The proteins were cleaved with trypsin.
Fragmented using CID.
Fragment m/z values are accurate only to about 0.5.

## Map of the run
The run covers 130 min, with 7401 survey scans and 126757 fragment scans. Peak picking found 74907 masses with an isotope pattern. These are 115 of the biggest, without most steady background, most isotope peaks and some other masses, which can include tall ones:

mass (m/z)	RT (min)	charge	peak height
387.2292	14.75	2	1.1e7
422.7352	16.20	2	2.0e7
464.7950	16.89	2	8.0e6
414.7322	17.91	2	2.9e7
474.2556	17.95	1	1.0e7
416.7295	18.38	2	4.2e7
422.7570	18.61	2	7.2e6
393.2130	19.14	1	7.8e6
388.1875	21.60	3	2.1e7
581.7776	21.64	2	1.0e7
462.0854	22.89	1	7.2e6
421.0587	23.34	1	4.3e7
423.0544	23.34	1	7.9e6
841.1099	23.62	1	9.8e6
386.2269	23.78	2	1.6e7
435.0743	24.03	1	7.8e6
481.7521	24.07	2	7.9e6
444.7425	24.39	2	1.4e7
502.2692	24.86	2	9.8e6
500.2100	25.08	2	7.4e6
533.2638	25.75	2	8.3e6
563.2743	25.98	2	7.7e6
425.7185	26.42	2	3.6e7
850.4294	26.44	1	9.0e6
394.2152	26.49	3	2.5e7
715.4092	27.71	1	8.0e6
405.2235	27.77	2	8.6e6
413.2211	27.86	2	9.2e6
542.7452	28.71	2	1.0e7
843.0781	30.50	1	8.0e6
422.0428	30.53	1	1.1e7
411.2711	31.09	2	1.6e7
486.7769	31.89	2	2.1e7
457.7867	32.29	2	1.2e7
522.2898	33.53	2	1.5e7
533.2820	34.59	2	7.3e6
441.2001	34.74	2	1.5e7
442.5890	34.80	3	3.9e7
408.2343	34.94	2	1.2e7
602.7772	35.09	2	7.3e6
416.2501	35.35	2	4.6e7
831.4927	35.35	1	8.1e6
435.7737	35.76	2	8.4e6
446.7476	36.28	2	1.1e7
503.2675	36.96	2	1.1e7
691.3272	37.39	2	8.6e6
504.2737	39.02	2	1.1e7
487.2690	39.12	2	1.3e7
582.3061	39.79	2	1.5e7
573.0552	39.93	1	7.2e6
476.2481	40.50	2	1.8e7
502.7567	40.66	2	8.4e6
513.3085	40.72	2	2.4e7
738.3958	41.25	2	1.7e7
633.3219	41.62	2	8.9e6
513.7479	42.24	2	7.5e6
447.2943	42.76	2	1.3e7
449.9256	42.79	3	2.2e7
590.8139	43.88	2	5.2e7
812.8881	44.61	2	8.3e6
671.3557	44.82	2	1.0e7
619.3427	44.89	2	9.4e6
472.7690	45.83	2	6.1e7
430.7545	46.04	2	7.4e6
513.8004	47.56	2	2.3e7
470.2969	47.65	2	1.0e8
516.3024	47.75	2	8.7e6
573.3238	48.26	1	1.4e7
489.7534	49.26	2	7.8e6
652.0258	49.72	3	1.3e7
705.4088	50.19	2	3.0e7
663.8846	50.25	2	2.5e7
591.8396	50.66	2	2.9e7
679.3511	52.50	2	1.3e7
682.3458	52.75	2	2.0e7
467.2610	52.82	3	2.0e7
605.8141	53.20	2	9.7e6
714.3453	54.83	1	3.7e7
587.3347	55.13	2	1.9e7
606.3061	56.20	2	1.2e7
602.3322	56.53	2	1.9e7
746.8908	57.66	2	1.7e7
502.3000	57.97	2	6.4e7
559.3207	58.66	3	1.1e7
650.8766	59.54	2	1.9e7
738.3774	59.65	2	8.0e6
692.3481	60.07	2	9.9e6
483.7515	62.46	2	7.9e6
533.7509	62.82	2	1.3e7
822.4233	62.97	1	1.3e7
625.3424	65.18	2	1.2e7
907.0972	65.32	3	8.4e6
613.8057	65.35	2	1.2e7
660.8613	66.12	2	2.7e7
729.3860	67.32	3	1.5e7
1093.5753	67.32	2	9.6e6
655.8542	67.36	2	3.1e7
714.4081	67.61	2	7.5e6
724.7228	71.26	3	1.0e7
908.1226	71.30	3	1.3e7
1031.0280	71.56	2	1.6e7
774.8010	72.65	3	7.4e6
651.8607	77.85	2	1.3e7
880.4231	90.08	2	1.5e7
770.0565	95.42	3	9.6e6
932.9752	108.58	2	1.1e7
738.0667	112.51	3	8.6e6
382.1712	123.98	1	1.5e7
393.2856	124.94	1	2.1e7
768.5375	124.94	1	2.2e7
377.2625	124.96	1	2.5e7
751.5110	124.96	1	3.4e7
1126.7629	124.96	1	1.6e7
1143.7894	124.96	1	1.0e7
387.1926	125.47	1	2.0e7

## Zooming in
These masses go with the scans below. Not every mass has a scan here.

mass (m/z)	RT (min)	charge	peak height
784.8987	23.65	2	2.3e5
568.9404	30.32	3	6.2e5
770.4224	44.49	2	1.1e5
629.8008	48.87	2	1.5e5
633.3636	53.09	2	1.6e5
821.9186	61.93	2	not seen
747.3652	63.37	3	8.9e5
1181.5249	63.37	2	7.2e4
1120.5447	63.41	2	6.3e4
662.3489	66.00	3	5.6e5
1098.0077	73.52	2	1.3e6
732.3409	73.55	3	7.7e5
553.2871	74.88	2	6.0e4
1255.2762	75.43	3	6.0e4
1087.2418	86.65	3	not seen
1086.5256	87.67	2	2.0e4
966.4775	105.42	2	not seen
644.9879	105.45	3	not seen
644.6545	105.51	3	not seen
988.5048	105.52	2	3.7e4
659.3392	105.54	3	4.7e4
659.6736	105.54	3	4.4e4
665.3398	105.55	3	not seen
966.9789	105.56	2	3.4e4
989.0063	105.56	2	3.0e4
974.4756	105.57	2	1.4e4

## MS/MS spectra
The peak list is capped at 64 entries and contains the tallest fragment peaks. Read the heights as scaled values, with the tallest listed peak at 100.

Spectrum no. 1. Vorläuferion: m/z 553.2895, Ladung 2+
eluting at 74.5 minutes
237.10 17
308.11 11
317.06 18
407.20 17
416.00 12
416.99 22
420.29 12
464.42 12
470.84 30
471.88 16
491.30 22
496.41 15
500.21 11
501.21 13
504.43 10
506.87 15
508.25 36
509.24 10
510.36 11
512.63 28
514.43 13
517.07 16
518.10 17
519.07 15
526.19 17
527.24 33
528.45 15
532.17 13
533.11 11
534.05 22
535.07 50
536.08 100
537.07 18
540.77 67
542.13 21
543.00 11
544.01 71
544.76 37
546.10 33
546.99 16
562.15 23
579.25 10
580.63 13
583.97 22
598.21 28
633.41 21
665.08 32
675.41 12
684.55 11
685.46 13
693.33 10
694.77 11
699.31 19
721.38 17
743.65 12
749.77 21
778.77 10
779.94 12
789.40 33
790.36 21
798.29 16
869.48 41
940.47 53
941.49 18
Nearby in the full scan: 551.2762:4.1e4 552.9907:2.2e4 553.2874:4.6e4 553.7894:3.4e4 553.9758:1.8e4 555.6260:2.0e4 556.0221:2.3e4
Annotation:
y2	237.10
y3	308.11
y4	407.20
y5	508.25
y6	579.25
y8	789.40
b4	317.06
b6	527.24
b7	598.21
b8	699.31
b10	869.48
b11	940.47
parent-H2O++	544.01
y8 M+1	790.36
b11 M+1	941.49
Interpretation: GMGAPLATVAAF
Confidence: 0.99

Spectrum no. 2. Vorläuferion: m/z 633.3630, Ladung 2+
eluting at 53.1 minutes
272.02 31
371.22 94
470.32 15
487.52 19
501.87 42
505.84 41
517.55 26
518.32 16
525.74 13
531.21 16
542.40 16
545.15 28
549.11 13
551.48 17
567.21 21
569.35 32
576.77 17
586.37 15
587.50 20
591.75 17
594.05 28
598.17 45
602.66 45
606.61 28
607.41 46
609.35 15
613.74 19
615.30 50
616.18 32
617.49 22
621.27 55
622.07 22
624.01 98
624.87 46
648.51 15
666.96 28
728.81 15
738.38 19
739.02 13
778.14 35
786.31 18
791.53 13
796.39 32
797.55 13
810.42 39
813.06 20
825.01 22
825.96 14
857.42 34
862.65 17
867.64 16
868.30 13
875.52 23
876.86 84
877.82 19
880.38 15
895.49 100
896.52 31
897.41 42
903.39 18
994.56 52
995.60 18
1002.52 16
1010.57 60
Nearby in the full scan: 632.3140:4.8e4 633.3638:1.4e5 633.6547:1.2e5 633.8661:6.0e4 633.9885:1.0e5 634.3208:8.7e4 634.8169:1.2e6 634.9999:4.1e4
Annotation:
y2	272.02
y3	371.22
y4	470.32
y5	569.35
y10	1010.57
y10++	505.84
y12++	576.77
b9	796.39
b10	895.49
b11	994.56
parent-H2O++	624.01
b9 M+1	797.55
b10 M+1	896.52
b11 M+1	995.60
Interpretation: (+42.01)-AAAPATTAVVVPR
Confidence: 0.98

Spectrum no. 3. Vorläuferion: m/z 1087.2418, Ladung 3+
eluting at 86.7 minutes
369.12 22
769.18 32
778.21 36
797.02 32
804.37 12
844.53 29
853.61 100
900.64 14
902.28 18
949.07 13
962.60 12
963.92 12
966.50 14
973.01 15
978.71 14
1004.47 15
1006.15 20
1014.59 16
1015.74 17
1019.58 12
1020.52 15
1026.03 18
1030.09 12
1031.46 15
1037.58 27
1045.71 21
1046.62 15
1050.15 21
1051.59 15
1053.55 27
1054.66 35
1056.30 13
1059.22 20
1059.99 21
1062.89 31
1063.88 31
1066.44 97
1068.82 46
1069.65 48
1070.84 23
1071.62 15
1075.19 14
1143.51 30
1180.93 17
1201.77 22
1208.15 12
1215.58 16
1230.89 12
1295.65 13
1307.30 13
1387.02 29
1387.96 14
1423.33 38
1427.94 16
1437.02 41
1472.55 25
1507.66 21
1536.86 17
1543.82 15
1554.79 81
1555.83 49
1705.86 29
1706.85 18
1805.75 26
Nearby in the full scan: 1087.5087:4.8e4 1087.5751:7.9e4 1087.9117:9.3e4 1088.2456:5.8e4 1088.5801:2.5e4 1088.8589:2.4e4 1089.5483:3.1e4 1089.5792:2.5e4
Annotation:
y10	1014.59
y11	1143.51
y16	1554.79
y16++	778.21
b9	962.60
b15++	797.02
b16	1705.86
b16++	853.61
b17++	902.28
b19++	973.01
b21++	1059.22
b23++	1180.93
b24++	1230.89
b25++	1295.65
b28++	1437.02
b29++	1472.55
b30++	1507.66
b21-H2O++	1050.15
b28-H2O++	1427.94
b16-H2O++ or b8-NH3	844.53
b27++ or y14	1387.02
y16 M+1	1555.83
b16 M+1	1706.85
Interpretation: RIPVINPATEDTIGDIPAATAEDVELAVAAAR
Confidence: 0.90

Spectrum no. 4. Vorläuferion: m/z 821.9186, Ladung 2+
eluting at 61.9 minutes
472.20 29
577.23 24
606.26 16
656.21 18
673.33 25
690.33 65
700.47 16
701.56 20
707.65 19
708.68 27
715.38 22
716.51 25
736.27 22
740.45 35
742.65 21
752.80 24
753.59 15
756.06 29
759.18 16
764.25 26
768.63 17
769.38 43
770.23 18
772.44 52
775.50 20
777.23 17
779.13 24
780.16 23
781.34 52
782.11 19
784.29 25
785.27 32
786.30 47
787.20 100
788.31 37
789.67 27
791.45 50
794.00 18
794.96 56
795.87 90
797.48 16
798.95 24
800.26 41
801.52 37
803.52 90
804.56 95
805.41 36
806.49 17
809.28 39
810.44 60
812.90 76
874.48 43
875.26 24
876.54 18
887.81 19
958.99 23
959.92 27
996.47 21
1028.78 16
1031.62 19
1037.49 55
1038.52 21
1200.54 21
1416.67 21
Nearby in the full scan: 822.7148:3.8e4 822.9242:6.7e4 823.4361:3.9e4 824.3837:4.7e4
Annotation:
y6	716.51
y7	787.20
y8	874.48
y9	1037.49
y10	1200.54
y12	1416.67
b5	606.26
b6	769.38
parent-H2O++	812.90
b6 M+1	770.23
y7 M+1	788.31
y9 M+1	1038.52
Interpretation: LISEYYSADDLVVR
Confidence: 0.90

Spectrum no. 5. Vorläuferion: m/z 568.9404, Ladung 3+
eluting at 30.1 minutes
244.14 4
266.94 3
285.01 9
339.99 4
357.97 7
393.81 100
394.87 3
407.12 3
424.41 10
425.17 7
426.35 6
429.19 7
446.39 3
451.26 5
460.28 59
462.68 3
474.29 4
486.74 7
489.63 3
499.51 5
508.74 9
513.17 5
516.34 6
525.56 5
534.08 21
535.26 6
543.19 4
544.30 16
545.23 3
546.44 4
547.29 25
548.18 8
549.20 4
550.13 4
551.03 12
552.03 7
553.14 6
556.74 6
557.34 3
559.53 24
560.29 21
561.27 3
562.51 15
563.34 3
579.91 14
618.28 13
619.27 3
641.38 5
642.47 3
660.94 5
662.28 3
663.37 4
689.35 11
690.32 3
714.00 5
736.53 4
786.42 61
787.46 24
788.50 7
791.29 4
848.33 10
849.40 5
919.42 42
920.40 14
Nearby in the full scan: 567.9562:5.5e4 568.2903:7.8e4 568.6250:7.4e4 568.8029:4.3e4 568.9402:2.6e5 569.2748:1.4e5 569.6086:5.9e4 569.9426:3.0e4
Annotation:
y5	547.29
y6	618.28
y7	689.35
y8	786.42
y8++	393.81
y9++	429.19
y10++	486.74
y15++	714.00
b3	407.12
b6	662.28
b8	848.33
b9	919.42
b9++	460.28
b10++	508.74
b11++	544.30
b12++	579.91
y5 M+1	548.18
y7 M+1	690.32
y8 M+1	787.46
b8 M+1	849.40
b9 M+1	920.40
Interpretation: DYKPSAADAPAAPSESK
Confidence: 0.99

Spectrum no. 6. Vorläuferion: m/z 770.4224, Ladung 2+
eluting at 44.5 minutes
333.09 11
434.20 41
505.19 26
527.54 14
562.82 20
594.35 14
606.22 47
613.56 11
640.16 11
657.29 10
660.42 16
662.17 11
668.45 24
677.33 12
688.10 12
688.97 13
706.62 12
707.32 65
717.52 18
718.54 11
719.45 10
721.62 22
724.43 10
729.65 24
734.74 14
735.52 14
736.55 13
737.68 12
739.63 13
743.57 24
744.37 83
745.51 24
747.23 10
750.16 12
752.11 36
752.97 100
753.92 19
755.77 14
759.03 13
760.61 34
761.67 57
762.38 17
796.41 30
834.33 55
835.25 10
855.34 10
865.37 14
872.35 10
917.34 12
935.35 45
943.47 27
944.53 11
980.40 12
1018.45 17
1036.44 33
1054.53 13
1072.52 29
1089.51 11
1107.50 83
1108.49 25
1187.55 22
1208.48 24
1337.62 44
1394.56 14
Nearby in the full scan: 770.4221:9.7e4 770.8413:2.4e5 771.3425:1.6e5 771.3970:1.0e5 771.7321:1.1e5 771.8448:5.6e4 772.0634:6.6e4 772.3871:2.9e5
Annotation:
y7	744.37
y8	872.35
y9	943.47
y10	1072.52
y13++	657.29
b7	668.45
b8	796.41
b10	980.40
y10-H2O	1054.53
parent-H2O++	761.67
y7 M+1	745.51
y9 M+1	944.53
Interpretation: LIAGIEAQPSDAVQK
Confidence: 0.90

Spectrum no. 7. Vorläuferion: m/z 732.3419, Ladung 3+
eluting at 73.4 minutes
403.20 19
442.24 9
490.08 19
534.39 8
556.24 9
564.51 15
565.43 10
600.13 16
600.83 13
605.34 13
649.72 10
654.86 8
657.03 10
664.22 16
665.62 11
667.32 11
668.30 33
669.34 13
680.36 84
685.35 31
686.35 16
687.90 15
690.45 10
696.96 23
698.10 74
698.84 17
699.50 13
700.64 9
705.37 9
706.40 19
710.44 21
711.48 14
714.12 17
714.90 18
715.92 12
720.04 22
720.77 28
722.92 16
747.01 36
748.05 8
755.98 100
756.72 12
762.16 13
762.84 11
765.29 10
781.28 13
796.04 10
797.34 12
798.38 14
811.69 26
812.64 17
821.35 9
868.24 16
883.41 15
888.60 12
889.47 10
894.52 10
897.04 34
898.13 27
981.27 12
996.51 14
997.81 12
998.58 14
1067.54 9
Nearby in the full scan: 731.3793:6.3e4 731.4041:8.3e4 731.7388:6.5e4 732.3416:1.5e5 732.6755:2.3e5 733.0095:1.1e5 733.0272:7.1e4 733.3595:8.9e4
Annotation:
y3	403.20
y5	605.34
y6	706.40
y7	821.35
y8	981.27
y11++	657.03
y13++	755.98
b7	685.35
b9	883.41
b10	996.51
b11	1067.54
b11++	534.39
b13++	687.90
b15++	796.04
b17++	897.04
y13-H2O++	747.01
b7-H2O	667.32
b7-NH3	668.30
y4 or b10-H2O++	490.08
b7-NH3 M+1	669.34
b7 M+1	686.35
Interpretation: ESALGNIPTIAFC(+57.02)DTDSPMR
Confidence: 0.99

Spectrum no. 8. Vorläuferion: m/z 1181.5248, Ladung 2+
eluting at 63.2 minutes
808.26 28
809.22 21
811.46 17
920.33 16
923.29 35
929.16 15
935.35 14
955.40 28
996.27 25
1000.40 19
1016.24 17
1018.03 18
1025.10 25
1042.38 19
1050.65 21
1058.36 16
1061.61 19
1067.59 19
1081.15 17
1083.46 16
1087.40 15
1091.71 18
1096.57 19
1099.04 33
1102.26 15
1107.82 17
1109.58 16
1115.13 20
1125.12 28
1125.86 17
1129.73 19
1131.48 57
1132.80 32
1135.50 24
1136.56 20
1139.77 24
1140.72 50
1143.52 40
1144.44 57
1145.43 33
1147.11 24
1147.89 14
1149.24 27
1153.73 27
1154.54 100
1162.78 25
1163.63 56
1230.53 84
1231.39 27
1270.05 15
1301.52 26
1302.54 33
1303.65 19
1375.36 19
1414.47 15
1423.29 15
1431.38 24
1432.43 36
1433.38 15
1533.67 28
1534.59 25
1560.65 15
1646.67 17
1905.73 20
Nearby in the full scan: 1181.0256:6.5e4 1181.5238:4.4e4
Annotation:
y10	808.26
y11	923.29
y13	1143.52
y14	1230.53
y15	1301.52
y16	1432.43
y17	1533.67
y18	1646.67
y21	1905.73
y22++	1018.03
y23++	1067.59
b11	1131.48
y16-H2O	1414.47
b8-NH3	811.46
b10-H2O	1042.38
y14 M+1	1231.39
y16 M+1	1433.38
y17 M+1	1534.59
Interpretation: INVEGSDLTMASGYDSFGGGGGGGR isolated at M+1
Confidence: 0.90

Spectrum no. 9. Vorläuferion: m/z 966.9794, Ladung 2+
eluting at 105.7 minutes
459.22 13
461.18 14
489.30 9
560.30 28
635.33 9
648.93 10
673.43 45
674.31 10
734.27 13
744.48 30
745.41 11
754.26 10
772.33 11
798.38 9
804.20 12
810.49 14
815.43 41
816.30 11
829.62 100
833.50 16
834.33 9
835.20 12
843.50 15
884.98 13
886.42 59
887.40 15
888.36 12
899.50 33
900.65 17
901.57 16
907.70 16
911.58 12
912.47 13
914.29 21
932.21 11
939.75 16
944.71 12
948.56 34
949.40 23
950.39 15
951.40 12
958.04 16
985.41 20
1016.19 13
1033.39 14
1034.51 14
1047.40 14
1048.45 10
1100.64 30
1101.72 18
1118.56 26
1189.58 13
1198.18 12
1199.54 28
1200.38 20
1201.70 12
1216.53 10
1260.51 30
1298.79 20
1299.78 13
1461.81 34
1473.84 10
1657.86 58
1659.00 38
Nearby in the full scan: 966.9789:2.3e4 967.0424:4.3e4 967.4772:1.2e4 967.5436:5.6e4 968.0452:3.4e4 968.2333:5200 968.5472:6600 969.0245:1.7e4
Annotation:
y6	804.20
y7	932.21
y8	1033.39
b4	461.18
b6	673.43
b8	899.50
b6 M+1	674.31
b8 M+1	900.65
Interpretation: DVMDLVLLTQYFDTMK isolated at M+1
Confidence: 0.45
Other candidates: VRVEATEDM(+15.99)AAARAAAER (0.10); another sequence or form (0.45)
More than one peptide fits the precursor and some of the fragments.

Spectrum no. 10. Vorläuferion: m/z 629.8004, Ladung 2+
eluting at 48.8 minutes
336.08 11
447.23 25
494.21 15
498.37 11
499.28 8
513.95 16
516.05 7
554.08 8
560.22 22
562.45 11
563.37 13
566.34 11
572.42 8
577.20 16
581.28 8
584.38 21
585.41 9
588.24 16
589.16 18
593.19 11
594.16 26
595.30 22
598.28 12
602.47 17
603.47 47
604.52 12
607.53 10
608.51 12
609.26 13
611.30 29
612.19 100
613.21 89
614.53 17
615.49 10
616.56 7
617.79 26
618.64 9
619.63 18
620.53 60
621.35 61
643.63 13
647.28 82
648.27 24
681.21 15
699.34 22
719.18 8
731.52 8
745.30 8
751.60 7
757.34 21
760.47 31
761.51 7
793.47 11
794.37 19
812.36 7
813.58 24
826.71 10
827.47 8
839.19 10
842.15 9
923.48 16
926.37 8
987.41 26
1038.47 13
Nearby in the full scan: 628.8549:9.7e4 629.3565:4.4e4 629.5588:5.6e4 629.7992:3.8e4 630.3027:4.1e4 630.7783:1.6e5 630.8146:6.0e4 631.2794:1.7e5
Annotation:
y4	447.23
y5	560.22
y6	647.28
y7	760.47
y8	923.48
y9	1038.47
b3	336.08
b5	612.19
b6	699.34
b7	812.36
b8	926.37
b5-H2O	594.16
b6-H2O	681.21
b7-H2O	794.37
parent-H2O++	620.53
y6 M+1	648.27
y7 M+1	761.51
Interpretation: GYDYLSINDAK
Confidence: 0.99

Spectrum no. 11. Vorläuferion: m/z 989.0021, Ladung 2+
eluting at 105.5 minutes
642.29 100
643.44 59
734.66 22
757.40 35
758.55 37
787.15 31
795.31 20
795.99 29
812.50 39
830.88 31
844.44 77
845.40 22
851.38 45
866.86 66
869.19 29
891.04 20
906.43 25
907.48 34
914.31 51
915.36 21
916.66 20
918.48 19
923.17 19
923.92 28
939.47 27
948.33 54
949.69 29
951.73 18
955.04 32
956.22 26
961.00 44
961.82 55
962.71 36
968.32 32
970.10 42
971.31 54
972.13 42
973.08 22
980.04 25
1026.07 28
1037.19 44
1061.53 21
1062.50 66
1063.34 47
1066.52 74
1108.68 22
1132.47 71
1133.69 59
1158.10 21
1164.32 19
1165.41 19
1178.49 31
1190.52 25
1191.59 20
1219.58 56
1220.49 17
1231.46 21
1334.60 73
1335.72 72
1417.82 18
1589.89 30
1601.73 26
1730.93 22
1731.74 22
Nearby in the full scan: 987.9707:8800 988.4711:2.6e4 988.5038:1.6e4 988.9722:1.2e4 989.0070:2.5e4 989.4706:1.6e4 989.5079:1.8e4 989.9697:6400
Annotation:
y6	642.29
y7	757.40
y8	844.44
y10	1062.50
y11	1190.52
y14++	758.55
b8	914.31
b9	1061.53
b10	1132.47
b11	1219.58
b12	1334.60
b15	1601.73
b16	1730.93
y8 M+1	845.40
y10 M+1	1063.34
y11 M+1	1191.59
b11 M+1	1220.49
b12 M+1	1335.72
b16 M+1	1731.74
Interpretation: DMVDVLLQFASDPGLEVK isolated at M+1
Confidence: 0.98

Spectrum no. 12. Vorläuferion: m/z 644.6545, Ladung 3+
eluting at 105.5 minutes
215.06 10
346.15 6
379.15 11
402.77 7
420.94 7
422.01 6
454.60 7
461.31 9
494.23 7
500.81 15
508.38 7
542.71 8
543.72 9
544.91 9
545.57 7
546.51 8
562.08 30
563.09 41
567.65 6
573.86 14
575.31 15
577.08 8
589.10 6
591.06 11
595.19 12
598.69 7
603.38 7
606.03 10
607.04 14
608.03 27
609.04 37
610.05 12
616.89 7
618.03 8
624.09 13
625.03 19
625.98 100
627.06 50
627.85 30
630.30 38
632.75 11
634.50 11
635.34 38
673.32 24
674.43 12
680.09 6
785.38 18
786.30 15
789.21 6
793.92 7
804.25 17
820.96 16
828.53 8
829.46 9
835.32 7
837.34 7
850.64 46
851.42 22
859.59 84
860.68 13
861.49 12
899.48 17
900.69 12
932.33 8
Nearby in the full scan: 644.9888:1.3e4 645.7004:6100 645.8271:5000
Annotation:
y3	379.15
y4	494.23
y6	804.25
y6++	402.77
y7	932.33
y9++	573.86
y10++	630.30
y11++	680.09
y13++	793.92
y14++	859.59
b2	215.06
b3	346.15
b6	673.32
b8	899.48
b9++	500.81
y5-NH3	624.09
b6 M+1	674.43
Interpretation: DVMDLVLLTQYFDTMK
Confidence: 0.99

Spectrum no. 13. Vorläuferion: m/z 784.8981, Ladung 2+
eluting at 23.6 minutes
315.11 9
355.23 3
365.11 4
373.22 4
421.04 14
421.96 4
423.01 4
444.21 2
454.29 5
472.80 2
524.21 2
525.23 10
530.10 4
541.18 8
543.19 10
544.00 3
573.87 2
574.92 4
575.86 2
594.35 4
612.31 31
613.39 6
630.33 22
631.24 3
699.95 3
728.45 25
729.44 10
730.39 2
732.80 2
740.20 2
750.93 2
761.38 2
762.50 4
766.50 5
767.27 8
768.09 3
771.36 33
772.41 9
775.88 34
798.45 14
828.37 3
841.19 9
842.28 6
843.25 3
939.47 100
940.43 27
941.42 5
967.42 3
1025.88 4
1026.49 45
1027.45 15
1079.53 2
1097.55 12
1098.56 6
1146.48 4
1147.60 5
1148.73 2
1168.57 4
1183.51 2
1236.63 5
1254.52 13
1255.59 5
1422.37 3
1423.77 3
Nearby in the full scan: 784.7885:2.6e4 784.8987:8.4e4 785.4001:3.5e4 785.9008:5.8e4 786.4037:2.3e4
Annotation:
y3	315.11
y9	771.36
y11	939.47
y12	1026.49
y13	1097.55
y14	1168.57
y16++	699.95
b6	543.19
b7	630.33
b9	798.45
b14	1183.51
b15	1254.52
y13-H2O	1079.53
b5-H2O	454.29
b6-H2O	525.23
b7-H2O	612.31
b15-H2O	1236.63
a4	373.22
a5	444.21
parent-H2O++	775.88
b6 M+1	544.00
b7-H2O M+1	613.39
b7 M+1	631.24
y9 M+1	772.41
y11 M+1	940.43
y12 M+1	1027.45
y13 M+1	1098.56
b15 M+1	1255.59
Interpretation: VATEAASPAPGSGSAPAK
Confidence: 0.99

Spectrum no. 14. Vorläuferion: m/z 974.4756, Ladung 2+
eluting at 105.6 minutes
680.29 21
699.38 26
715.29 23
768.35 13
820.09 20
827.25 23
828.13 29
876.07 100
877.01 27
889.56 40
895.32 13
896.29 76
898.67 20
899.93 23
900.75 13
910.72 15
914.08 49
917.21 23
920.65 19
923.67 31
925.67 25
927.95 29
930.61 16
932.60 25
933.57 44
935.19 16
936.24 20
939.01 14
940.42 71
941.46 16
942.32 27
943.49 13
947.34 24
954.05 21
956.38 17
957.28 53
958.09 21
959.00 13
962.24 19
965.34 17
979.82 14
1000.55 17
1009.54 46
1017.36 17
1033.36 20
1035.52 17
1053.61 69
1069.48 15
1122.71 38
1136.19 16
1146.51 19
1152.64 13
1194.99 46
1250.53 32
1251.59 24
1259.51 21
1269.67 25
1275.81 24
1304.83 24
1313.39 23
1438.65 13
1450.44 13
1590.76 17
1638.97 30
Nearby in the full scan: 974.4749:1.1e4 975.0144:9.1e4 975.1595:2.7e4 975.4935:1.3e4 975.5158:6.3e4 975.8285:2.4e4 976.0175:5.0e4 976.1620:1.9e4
Annotation:
y10	1275.81
y15++	917.21
b9	1000.55
b12	1438.65
b7-H2O	768.35
parent-H2O++	965.34
Interpretation: DVMDLVLLTQYFDTM(+15.99)K
Confidence: 0.50
Other candidates: DVM(+15.99)DLVLLTQYFDTMK (0.35)
Localization is not certain.

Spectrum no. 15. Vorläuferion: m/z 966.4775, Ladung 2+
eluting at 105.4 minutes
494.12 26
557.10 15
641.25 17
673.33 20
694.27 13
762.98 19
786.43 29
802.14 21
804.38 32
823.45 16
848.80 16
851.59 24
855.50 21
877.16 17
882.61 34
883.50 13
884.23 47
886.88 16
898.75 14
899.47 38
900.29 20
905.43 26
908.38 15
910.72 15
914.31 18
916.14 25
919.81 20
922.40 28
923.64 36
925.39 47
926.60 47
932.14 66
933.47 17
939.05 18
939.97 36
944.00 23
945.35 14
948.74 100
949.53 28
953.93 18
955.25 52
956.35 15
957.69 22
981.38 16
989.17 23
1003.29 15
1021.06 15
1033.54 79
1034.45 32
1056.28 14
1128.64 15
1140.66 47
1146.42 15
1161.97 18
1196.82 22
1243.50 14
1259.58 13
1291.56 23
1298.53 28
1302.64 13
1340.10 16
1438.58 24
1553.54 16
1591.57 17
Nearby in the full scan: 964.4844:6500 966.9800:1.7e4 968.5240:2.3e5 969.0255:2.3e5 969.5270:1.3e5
Same neutral mass as scan 12, in a different charge state and at about the same time. Recurring here: that scan's b6, b8, y4, y6 and y7.
Annotation:
y4	494.12
y5	641.25
y6	804.38
y7	932.14
y8	1033.54
y9	1146.42
y10	1259.58
b6	673.33
b7	786.43
b8	899.47
b10	1128.64
b11	1291.56
b12	1438.58
b13	1553.54
y7-H2O	914.31
parent-H2O++	957.69
b8 M+1	900.29
y8 M+1	1034.45
Interpretation: DVMDLVLLTQYFDTMK
Confidence: 0.99

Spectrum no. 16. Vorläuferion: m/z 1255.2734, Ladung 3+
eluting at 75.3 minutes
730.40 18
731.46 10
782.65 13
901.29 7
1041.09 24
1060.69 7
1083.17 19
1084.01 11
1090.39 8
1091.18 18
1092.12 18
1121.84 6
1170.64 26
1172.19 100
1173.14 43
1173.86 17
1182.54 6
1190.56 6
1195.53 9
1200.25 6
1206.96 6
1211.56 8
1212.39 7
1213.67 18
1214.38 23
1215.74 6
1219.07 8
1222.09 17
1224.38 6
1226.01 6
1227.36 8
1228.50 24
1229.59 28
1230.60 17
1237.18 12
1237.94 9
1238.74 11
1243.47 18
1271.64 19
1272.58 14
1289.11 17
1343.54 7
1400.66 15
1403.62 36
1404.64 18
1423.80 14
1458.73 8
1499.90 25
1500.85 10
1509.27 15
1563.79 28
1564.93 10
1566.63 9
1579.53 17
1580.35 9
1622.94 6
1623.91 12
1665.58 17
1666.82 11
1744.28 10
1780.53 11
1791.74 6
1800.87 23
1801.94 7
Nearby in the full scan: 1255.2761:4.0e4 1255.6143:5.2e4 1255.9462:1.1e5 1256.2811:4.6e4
Annotation:
y7	730.40
y11	1170.64
y12	1271.64
y13	1400.66
y14	1563.79
y14++	782.65
y19++	1041.09
y20++	1090.39
y21++	1172.19
y22++	1222.09
y25++	1343.54
b24-H2O++	1237.18
y7 M+1	731.46
y12 M+1	1272.58
y14 M+1	1564.93
Interpretation: IASETSPGSSC(+57.02)SVGVYVNC(+57.02)GSVYETPETLGATQLLK isolated at M+2
Confidence: 0.85
Other candidates: another sequence or form (0.15)

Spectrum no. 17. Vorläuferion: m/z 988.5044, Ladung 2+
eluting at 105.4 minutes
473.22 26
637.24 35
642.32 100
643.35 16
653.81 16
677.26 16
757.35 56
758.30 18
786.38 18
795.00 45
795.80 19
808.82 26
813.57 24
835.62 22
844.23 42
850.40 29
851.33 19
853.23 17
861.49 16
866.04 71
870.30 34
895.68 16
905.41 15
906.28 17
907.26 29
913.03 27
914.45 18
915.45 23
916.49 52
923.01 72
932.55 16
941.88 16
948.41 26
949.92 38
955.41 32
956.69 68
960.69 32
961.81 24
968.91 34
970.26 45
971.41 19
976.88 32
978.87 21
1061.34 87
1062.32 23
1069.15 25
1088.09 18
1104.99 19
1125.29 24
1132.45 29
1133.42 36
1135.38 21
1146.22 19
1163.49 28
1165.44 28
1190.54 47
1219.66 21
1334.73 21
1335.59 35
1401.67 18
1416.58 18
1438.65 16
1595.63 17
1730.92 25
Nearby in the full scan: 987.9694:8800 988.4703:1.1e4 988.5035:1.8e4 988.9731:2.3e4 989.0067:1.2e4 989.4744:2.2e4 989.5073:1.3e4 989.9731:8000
Annotation:
y6	642.32
y7	757.35
y8	844.23
y9	915.45
y11	1190.54
y13	1416.58
b7	786.38
b8	914.45
b9	1061.34
b10	1132.45
b11	1219.66
y6 M+1	643.35
b9 M+1	1062.32
Interpretation: DMVDVLLQFASDPGLEVK
Confidence: 0.99

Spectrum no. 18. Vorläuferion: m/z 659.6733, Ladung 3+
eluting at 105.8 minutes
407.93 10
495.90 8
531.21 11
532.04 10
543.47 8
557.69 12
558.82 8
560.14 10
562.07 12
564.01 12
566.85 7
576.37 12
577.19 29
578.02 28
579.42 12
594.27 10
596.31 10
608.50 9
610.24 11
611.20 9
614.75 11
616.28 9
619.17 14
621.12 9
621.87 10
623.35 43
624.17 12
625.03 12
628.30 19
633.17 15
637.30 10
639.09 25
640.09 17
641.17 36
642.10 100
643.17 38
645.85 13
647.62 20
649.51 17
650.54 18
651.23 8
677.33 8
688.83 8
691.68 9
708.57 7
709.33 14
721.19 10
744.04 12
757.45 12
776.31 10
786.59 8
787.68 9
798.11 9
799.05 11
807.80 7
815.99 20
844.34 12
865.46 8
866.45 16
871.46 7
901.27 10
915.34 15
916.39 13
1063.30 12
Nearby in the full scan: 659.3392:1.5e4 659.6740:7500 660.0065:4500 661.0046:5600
Annotation:
y6	642.10
y7	757.45
y8	844.34
y15++	815.99
y16++	865.46
b5	560.14
b9++	531.21
b10++	566.85
b11++	610.24
y9 or b17++	915.34
y6 M+1	643.17
Interpretation: DMVDVLLQFASDPGLEVK isolated at M+1
Confidence: 0.99

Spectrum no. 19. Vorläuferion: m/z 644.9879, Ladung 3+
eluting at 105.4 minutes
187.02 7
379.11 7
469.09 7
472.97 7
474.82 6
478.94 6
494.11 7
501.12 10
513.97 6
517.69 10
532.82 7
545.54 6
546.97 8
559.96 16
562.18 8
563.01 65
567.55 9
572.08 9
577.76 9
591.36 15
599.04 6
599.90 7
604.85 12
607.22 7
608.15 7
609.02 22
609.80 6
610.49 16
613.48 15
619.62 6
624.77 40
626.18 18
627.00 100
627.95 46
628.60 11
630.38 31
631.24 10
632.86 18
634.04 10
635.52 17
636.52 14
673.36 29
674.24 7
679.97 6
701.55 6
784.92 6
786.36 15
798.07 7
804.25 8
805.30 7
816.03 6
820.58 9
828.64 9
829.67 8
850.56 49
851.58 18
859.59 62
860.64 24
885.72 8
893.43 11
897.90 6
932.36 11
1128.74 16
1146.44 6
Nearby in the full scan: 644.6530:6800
Annotation:
y3	379.11
y4	494.11
y6	804.25
y7	932.36
y8++	517.69
y9	1146.44
y10++	630.38
y11++	679.97
y14++	859.59
b6	673.36
b7	786.36
b9++	501.12
b10	1128.74
b15++	893.43
y13-H2O++	784.92
y14-H2O++	850.56
a2	187.02
b6 M+1	674.24
Interpretation: DVMDLVLLTQYFDTMK isolated at M+1
Confidence: 0.99

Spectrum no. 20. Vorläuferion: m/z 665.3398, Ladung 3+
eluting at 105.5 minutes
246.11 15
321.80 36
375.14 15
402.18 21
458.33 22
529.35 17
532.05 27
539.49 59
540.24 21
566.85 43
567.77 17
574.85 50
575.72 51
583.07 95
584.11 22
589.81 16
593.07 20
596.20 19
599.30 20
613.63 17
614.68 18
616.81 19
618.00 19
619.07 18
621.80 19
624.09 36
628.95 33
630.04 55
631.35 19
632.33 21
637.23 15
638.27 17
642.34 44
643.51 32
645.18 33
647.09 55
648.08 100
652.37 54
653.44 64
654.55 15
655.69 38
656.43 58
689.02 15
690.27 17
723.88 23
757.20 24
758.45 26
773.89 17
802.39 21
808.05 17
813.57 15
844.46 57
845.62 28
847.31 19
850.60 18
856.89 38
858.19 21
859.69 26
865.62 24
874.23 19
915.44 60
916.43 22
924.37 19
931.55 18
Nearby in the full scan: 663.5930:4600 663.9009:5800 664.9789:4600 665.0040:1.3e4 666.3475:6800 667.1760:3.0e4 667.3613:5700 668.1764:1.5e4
Annotation:
y2	246.11
y3	375.14
y6	642.34
y6++	321.80
y7	757.20
y8	844.46
y9	915.44
y9++	458.33
y10++	532.05
y12++	652.37
y14++	758.45
y16++	865.62
b7	802.39
b9++	539.49
b10++	574.85
b16++	874.23
y8 M+1	845.62
y9 M+1	916.43
Interpretation: DM(+15.99)VDVLLQFASDPGLEVK isolated at M+2
Confidence: 0.99

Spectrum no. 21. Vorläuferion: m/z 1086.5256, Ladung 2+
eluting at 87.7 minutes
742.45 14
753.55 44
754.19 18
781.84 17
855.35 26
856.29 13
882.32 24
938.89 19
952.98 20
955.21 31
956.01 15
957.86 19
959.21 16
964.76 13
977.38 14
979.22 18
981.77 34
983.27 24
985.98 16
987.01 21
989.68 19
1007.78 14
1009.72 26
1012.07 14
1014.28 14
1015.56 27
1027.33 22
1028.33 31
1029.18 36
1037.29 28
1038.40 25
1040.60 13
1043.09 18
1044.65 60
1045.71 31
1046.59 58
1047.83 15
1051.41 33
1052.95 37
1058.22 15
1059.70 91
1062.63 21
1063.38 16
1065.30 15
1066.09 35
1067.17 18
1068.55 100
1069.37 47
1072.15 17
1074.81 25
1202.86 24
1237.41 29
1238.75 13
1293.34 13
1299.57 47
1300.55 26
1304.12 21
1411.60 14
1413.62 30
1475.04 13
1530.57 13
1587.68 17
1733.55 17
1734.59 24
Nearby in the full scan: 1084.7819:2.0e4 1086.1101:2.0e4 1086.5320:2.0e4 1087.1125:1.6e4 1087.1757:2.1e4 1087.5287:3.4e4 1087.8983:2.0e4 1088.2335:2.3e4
Annotation:
y7	742.45
y12	1299.57
y13	1413.62
y15	1587.68
y20++	1051.41
y8 or b9-H2O	855.35
Interpretation: AELAEASSNPEAFLLDALHSS
Confidence: 0.75
Other candidates: another sequence or form (0.25)

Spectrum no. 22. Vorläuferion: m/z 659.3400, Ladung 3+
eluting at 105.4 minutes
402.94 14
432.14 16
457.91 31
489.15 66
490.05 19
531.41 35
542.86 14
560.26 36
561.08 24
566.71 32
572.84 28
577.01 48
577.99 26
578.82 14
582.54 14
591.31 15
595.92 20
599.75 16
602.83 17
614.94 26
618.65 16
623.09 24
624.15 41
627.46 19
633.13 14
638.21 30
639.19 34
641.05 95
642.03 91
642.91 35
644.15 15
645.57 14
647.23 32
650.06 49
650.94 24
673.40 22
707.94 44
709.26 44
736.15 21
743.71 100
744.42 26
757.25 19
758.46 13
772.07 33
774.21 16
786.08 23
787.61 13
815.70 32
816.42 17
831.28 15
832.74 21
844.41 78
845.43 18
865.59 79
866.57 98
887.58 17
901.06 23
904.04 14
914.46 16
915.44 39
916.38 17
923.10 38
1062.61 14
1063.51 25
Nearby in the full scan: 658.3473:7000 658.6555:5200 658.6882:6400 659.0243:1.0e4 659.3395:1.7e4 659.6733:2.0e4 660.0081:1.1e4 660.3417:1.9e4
Same neutral mass as scan 17, in a different charge state and at about the same time. Recurring here: that scan's b8, y7 and y8.
Annotation:
y7	757.25
y8	844.41
y10	1062.61
y11++	595.92
y13++	709.26
y16++	865.59
b5	560.26
b6	673.40
b8	914.46
b9++	531.41
b10++	566.71
y9 or b17++	915.44
y8 M+1	845.43
Interpretation: DMVDVLLQFASDPGLEVK
Confidence: 0.99

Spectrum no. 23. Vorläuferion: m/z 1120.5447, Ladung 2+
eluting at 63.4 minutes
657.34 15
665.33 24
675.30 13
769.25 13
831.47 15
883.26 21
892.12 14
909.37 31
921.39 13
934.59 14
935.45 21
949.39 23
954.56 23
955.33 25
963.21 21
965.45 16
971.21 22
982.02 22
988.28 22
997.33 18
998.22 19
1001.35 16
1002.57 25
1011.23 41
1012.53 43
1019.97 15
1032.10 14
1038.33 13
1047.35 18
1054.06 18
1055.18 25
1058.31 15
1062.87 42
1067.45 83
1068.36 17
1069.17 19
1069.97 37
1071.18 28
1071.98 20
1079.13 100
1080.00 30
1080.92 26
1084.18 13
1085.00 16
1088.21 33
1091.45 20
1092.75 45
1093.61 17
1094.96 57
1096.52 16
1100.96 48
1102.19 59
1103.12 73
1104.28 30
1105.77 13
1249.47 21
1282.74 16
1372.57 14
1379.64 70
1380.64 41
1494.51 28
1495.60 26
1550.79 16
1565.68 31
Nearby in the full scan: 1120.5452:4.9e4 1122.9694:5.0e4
Annotation:
y5	665.33
y7	909.37
y11	1379.64
y12	1494.51
y13	1565.68
b6	675.30
y10-NH3	1249.47
b6-H2O	657.34
y11 M+1	1380.64
y12 M+1	1495.60
Interpretation: VFEVSLADLQNDEDQAYRK
Confidence: 0.99

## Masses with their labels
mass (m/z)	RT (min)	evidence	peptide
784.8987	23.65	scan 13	VATEAASPAPGSGSAPAK
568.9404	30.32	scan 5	DYKPSAADAPAAPSESK
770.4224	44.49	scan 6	LIAGIEAQPSDAVQK
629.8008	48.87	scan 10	GYDYLSINDAK
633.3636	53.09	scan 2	(+42.01)-AAAPATTAVVVPR
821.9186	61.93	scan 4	LISEYYSADDLVVR
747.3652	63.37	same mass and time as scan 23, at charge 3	VFEVSLADLQNDEDQAYRK
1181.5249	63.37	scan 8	INVEGSDLTMASGYDSFGGGGGGGR isolated at M+1
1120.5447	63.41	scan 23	VFEVSLADLQNDEDQAYRK
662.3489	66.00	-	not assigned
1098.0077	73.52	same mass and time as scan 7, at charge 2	ESALGNIPTIAFC(+57.02)DTDSPMR
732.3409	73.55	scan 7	ESALGNIPTIAFC(+57.02)DTDSPMR
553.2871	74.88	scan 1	GMGAPLATVAAF
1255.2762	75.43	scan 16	IASETSPGSSC(+57.02)SVGVYVNC(+57.02)GSVYETPETLGATQLLK isolated at M+2
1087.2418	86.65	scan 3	RIPVINPATEDTIGDIPAATAEDVELAVAAAR
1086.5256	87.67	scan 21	AELAEASSNPEAFLLDALHSS (uncertain)
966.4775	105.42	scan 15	DVMDLVLLTQYFDTMK
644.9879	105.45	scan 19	DVMDLVLLTQYFDTMK isolated at M+1
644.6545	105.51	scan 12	DVMDLVLLTQYFDTMK
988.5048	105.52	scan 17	DMVDVLLQFASDPGLEVK
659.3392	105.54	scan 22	DMVDVLLQFASDPGLEVK
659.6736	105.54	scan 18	DMVDVLLQFASDPGLEVK isolated at M+1
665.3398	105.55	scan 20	DM(+15.99)VDVLLQFASDPGLEVK isolated at M+2
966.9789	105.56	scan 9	DVMDLVLLTQYFDTMK isolated at M+1 (only a guess)
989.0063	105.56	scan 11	DMVDVLLQFASDPGLEVK isolated at M+1
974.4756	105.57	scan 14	DVMDLVLLTQYFDTM(+15.99)K (site uncertain)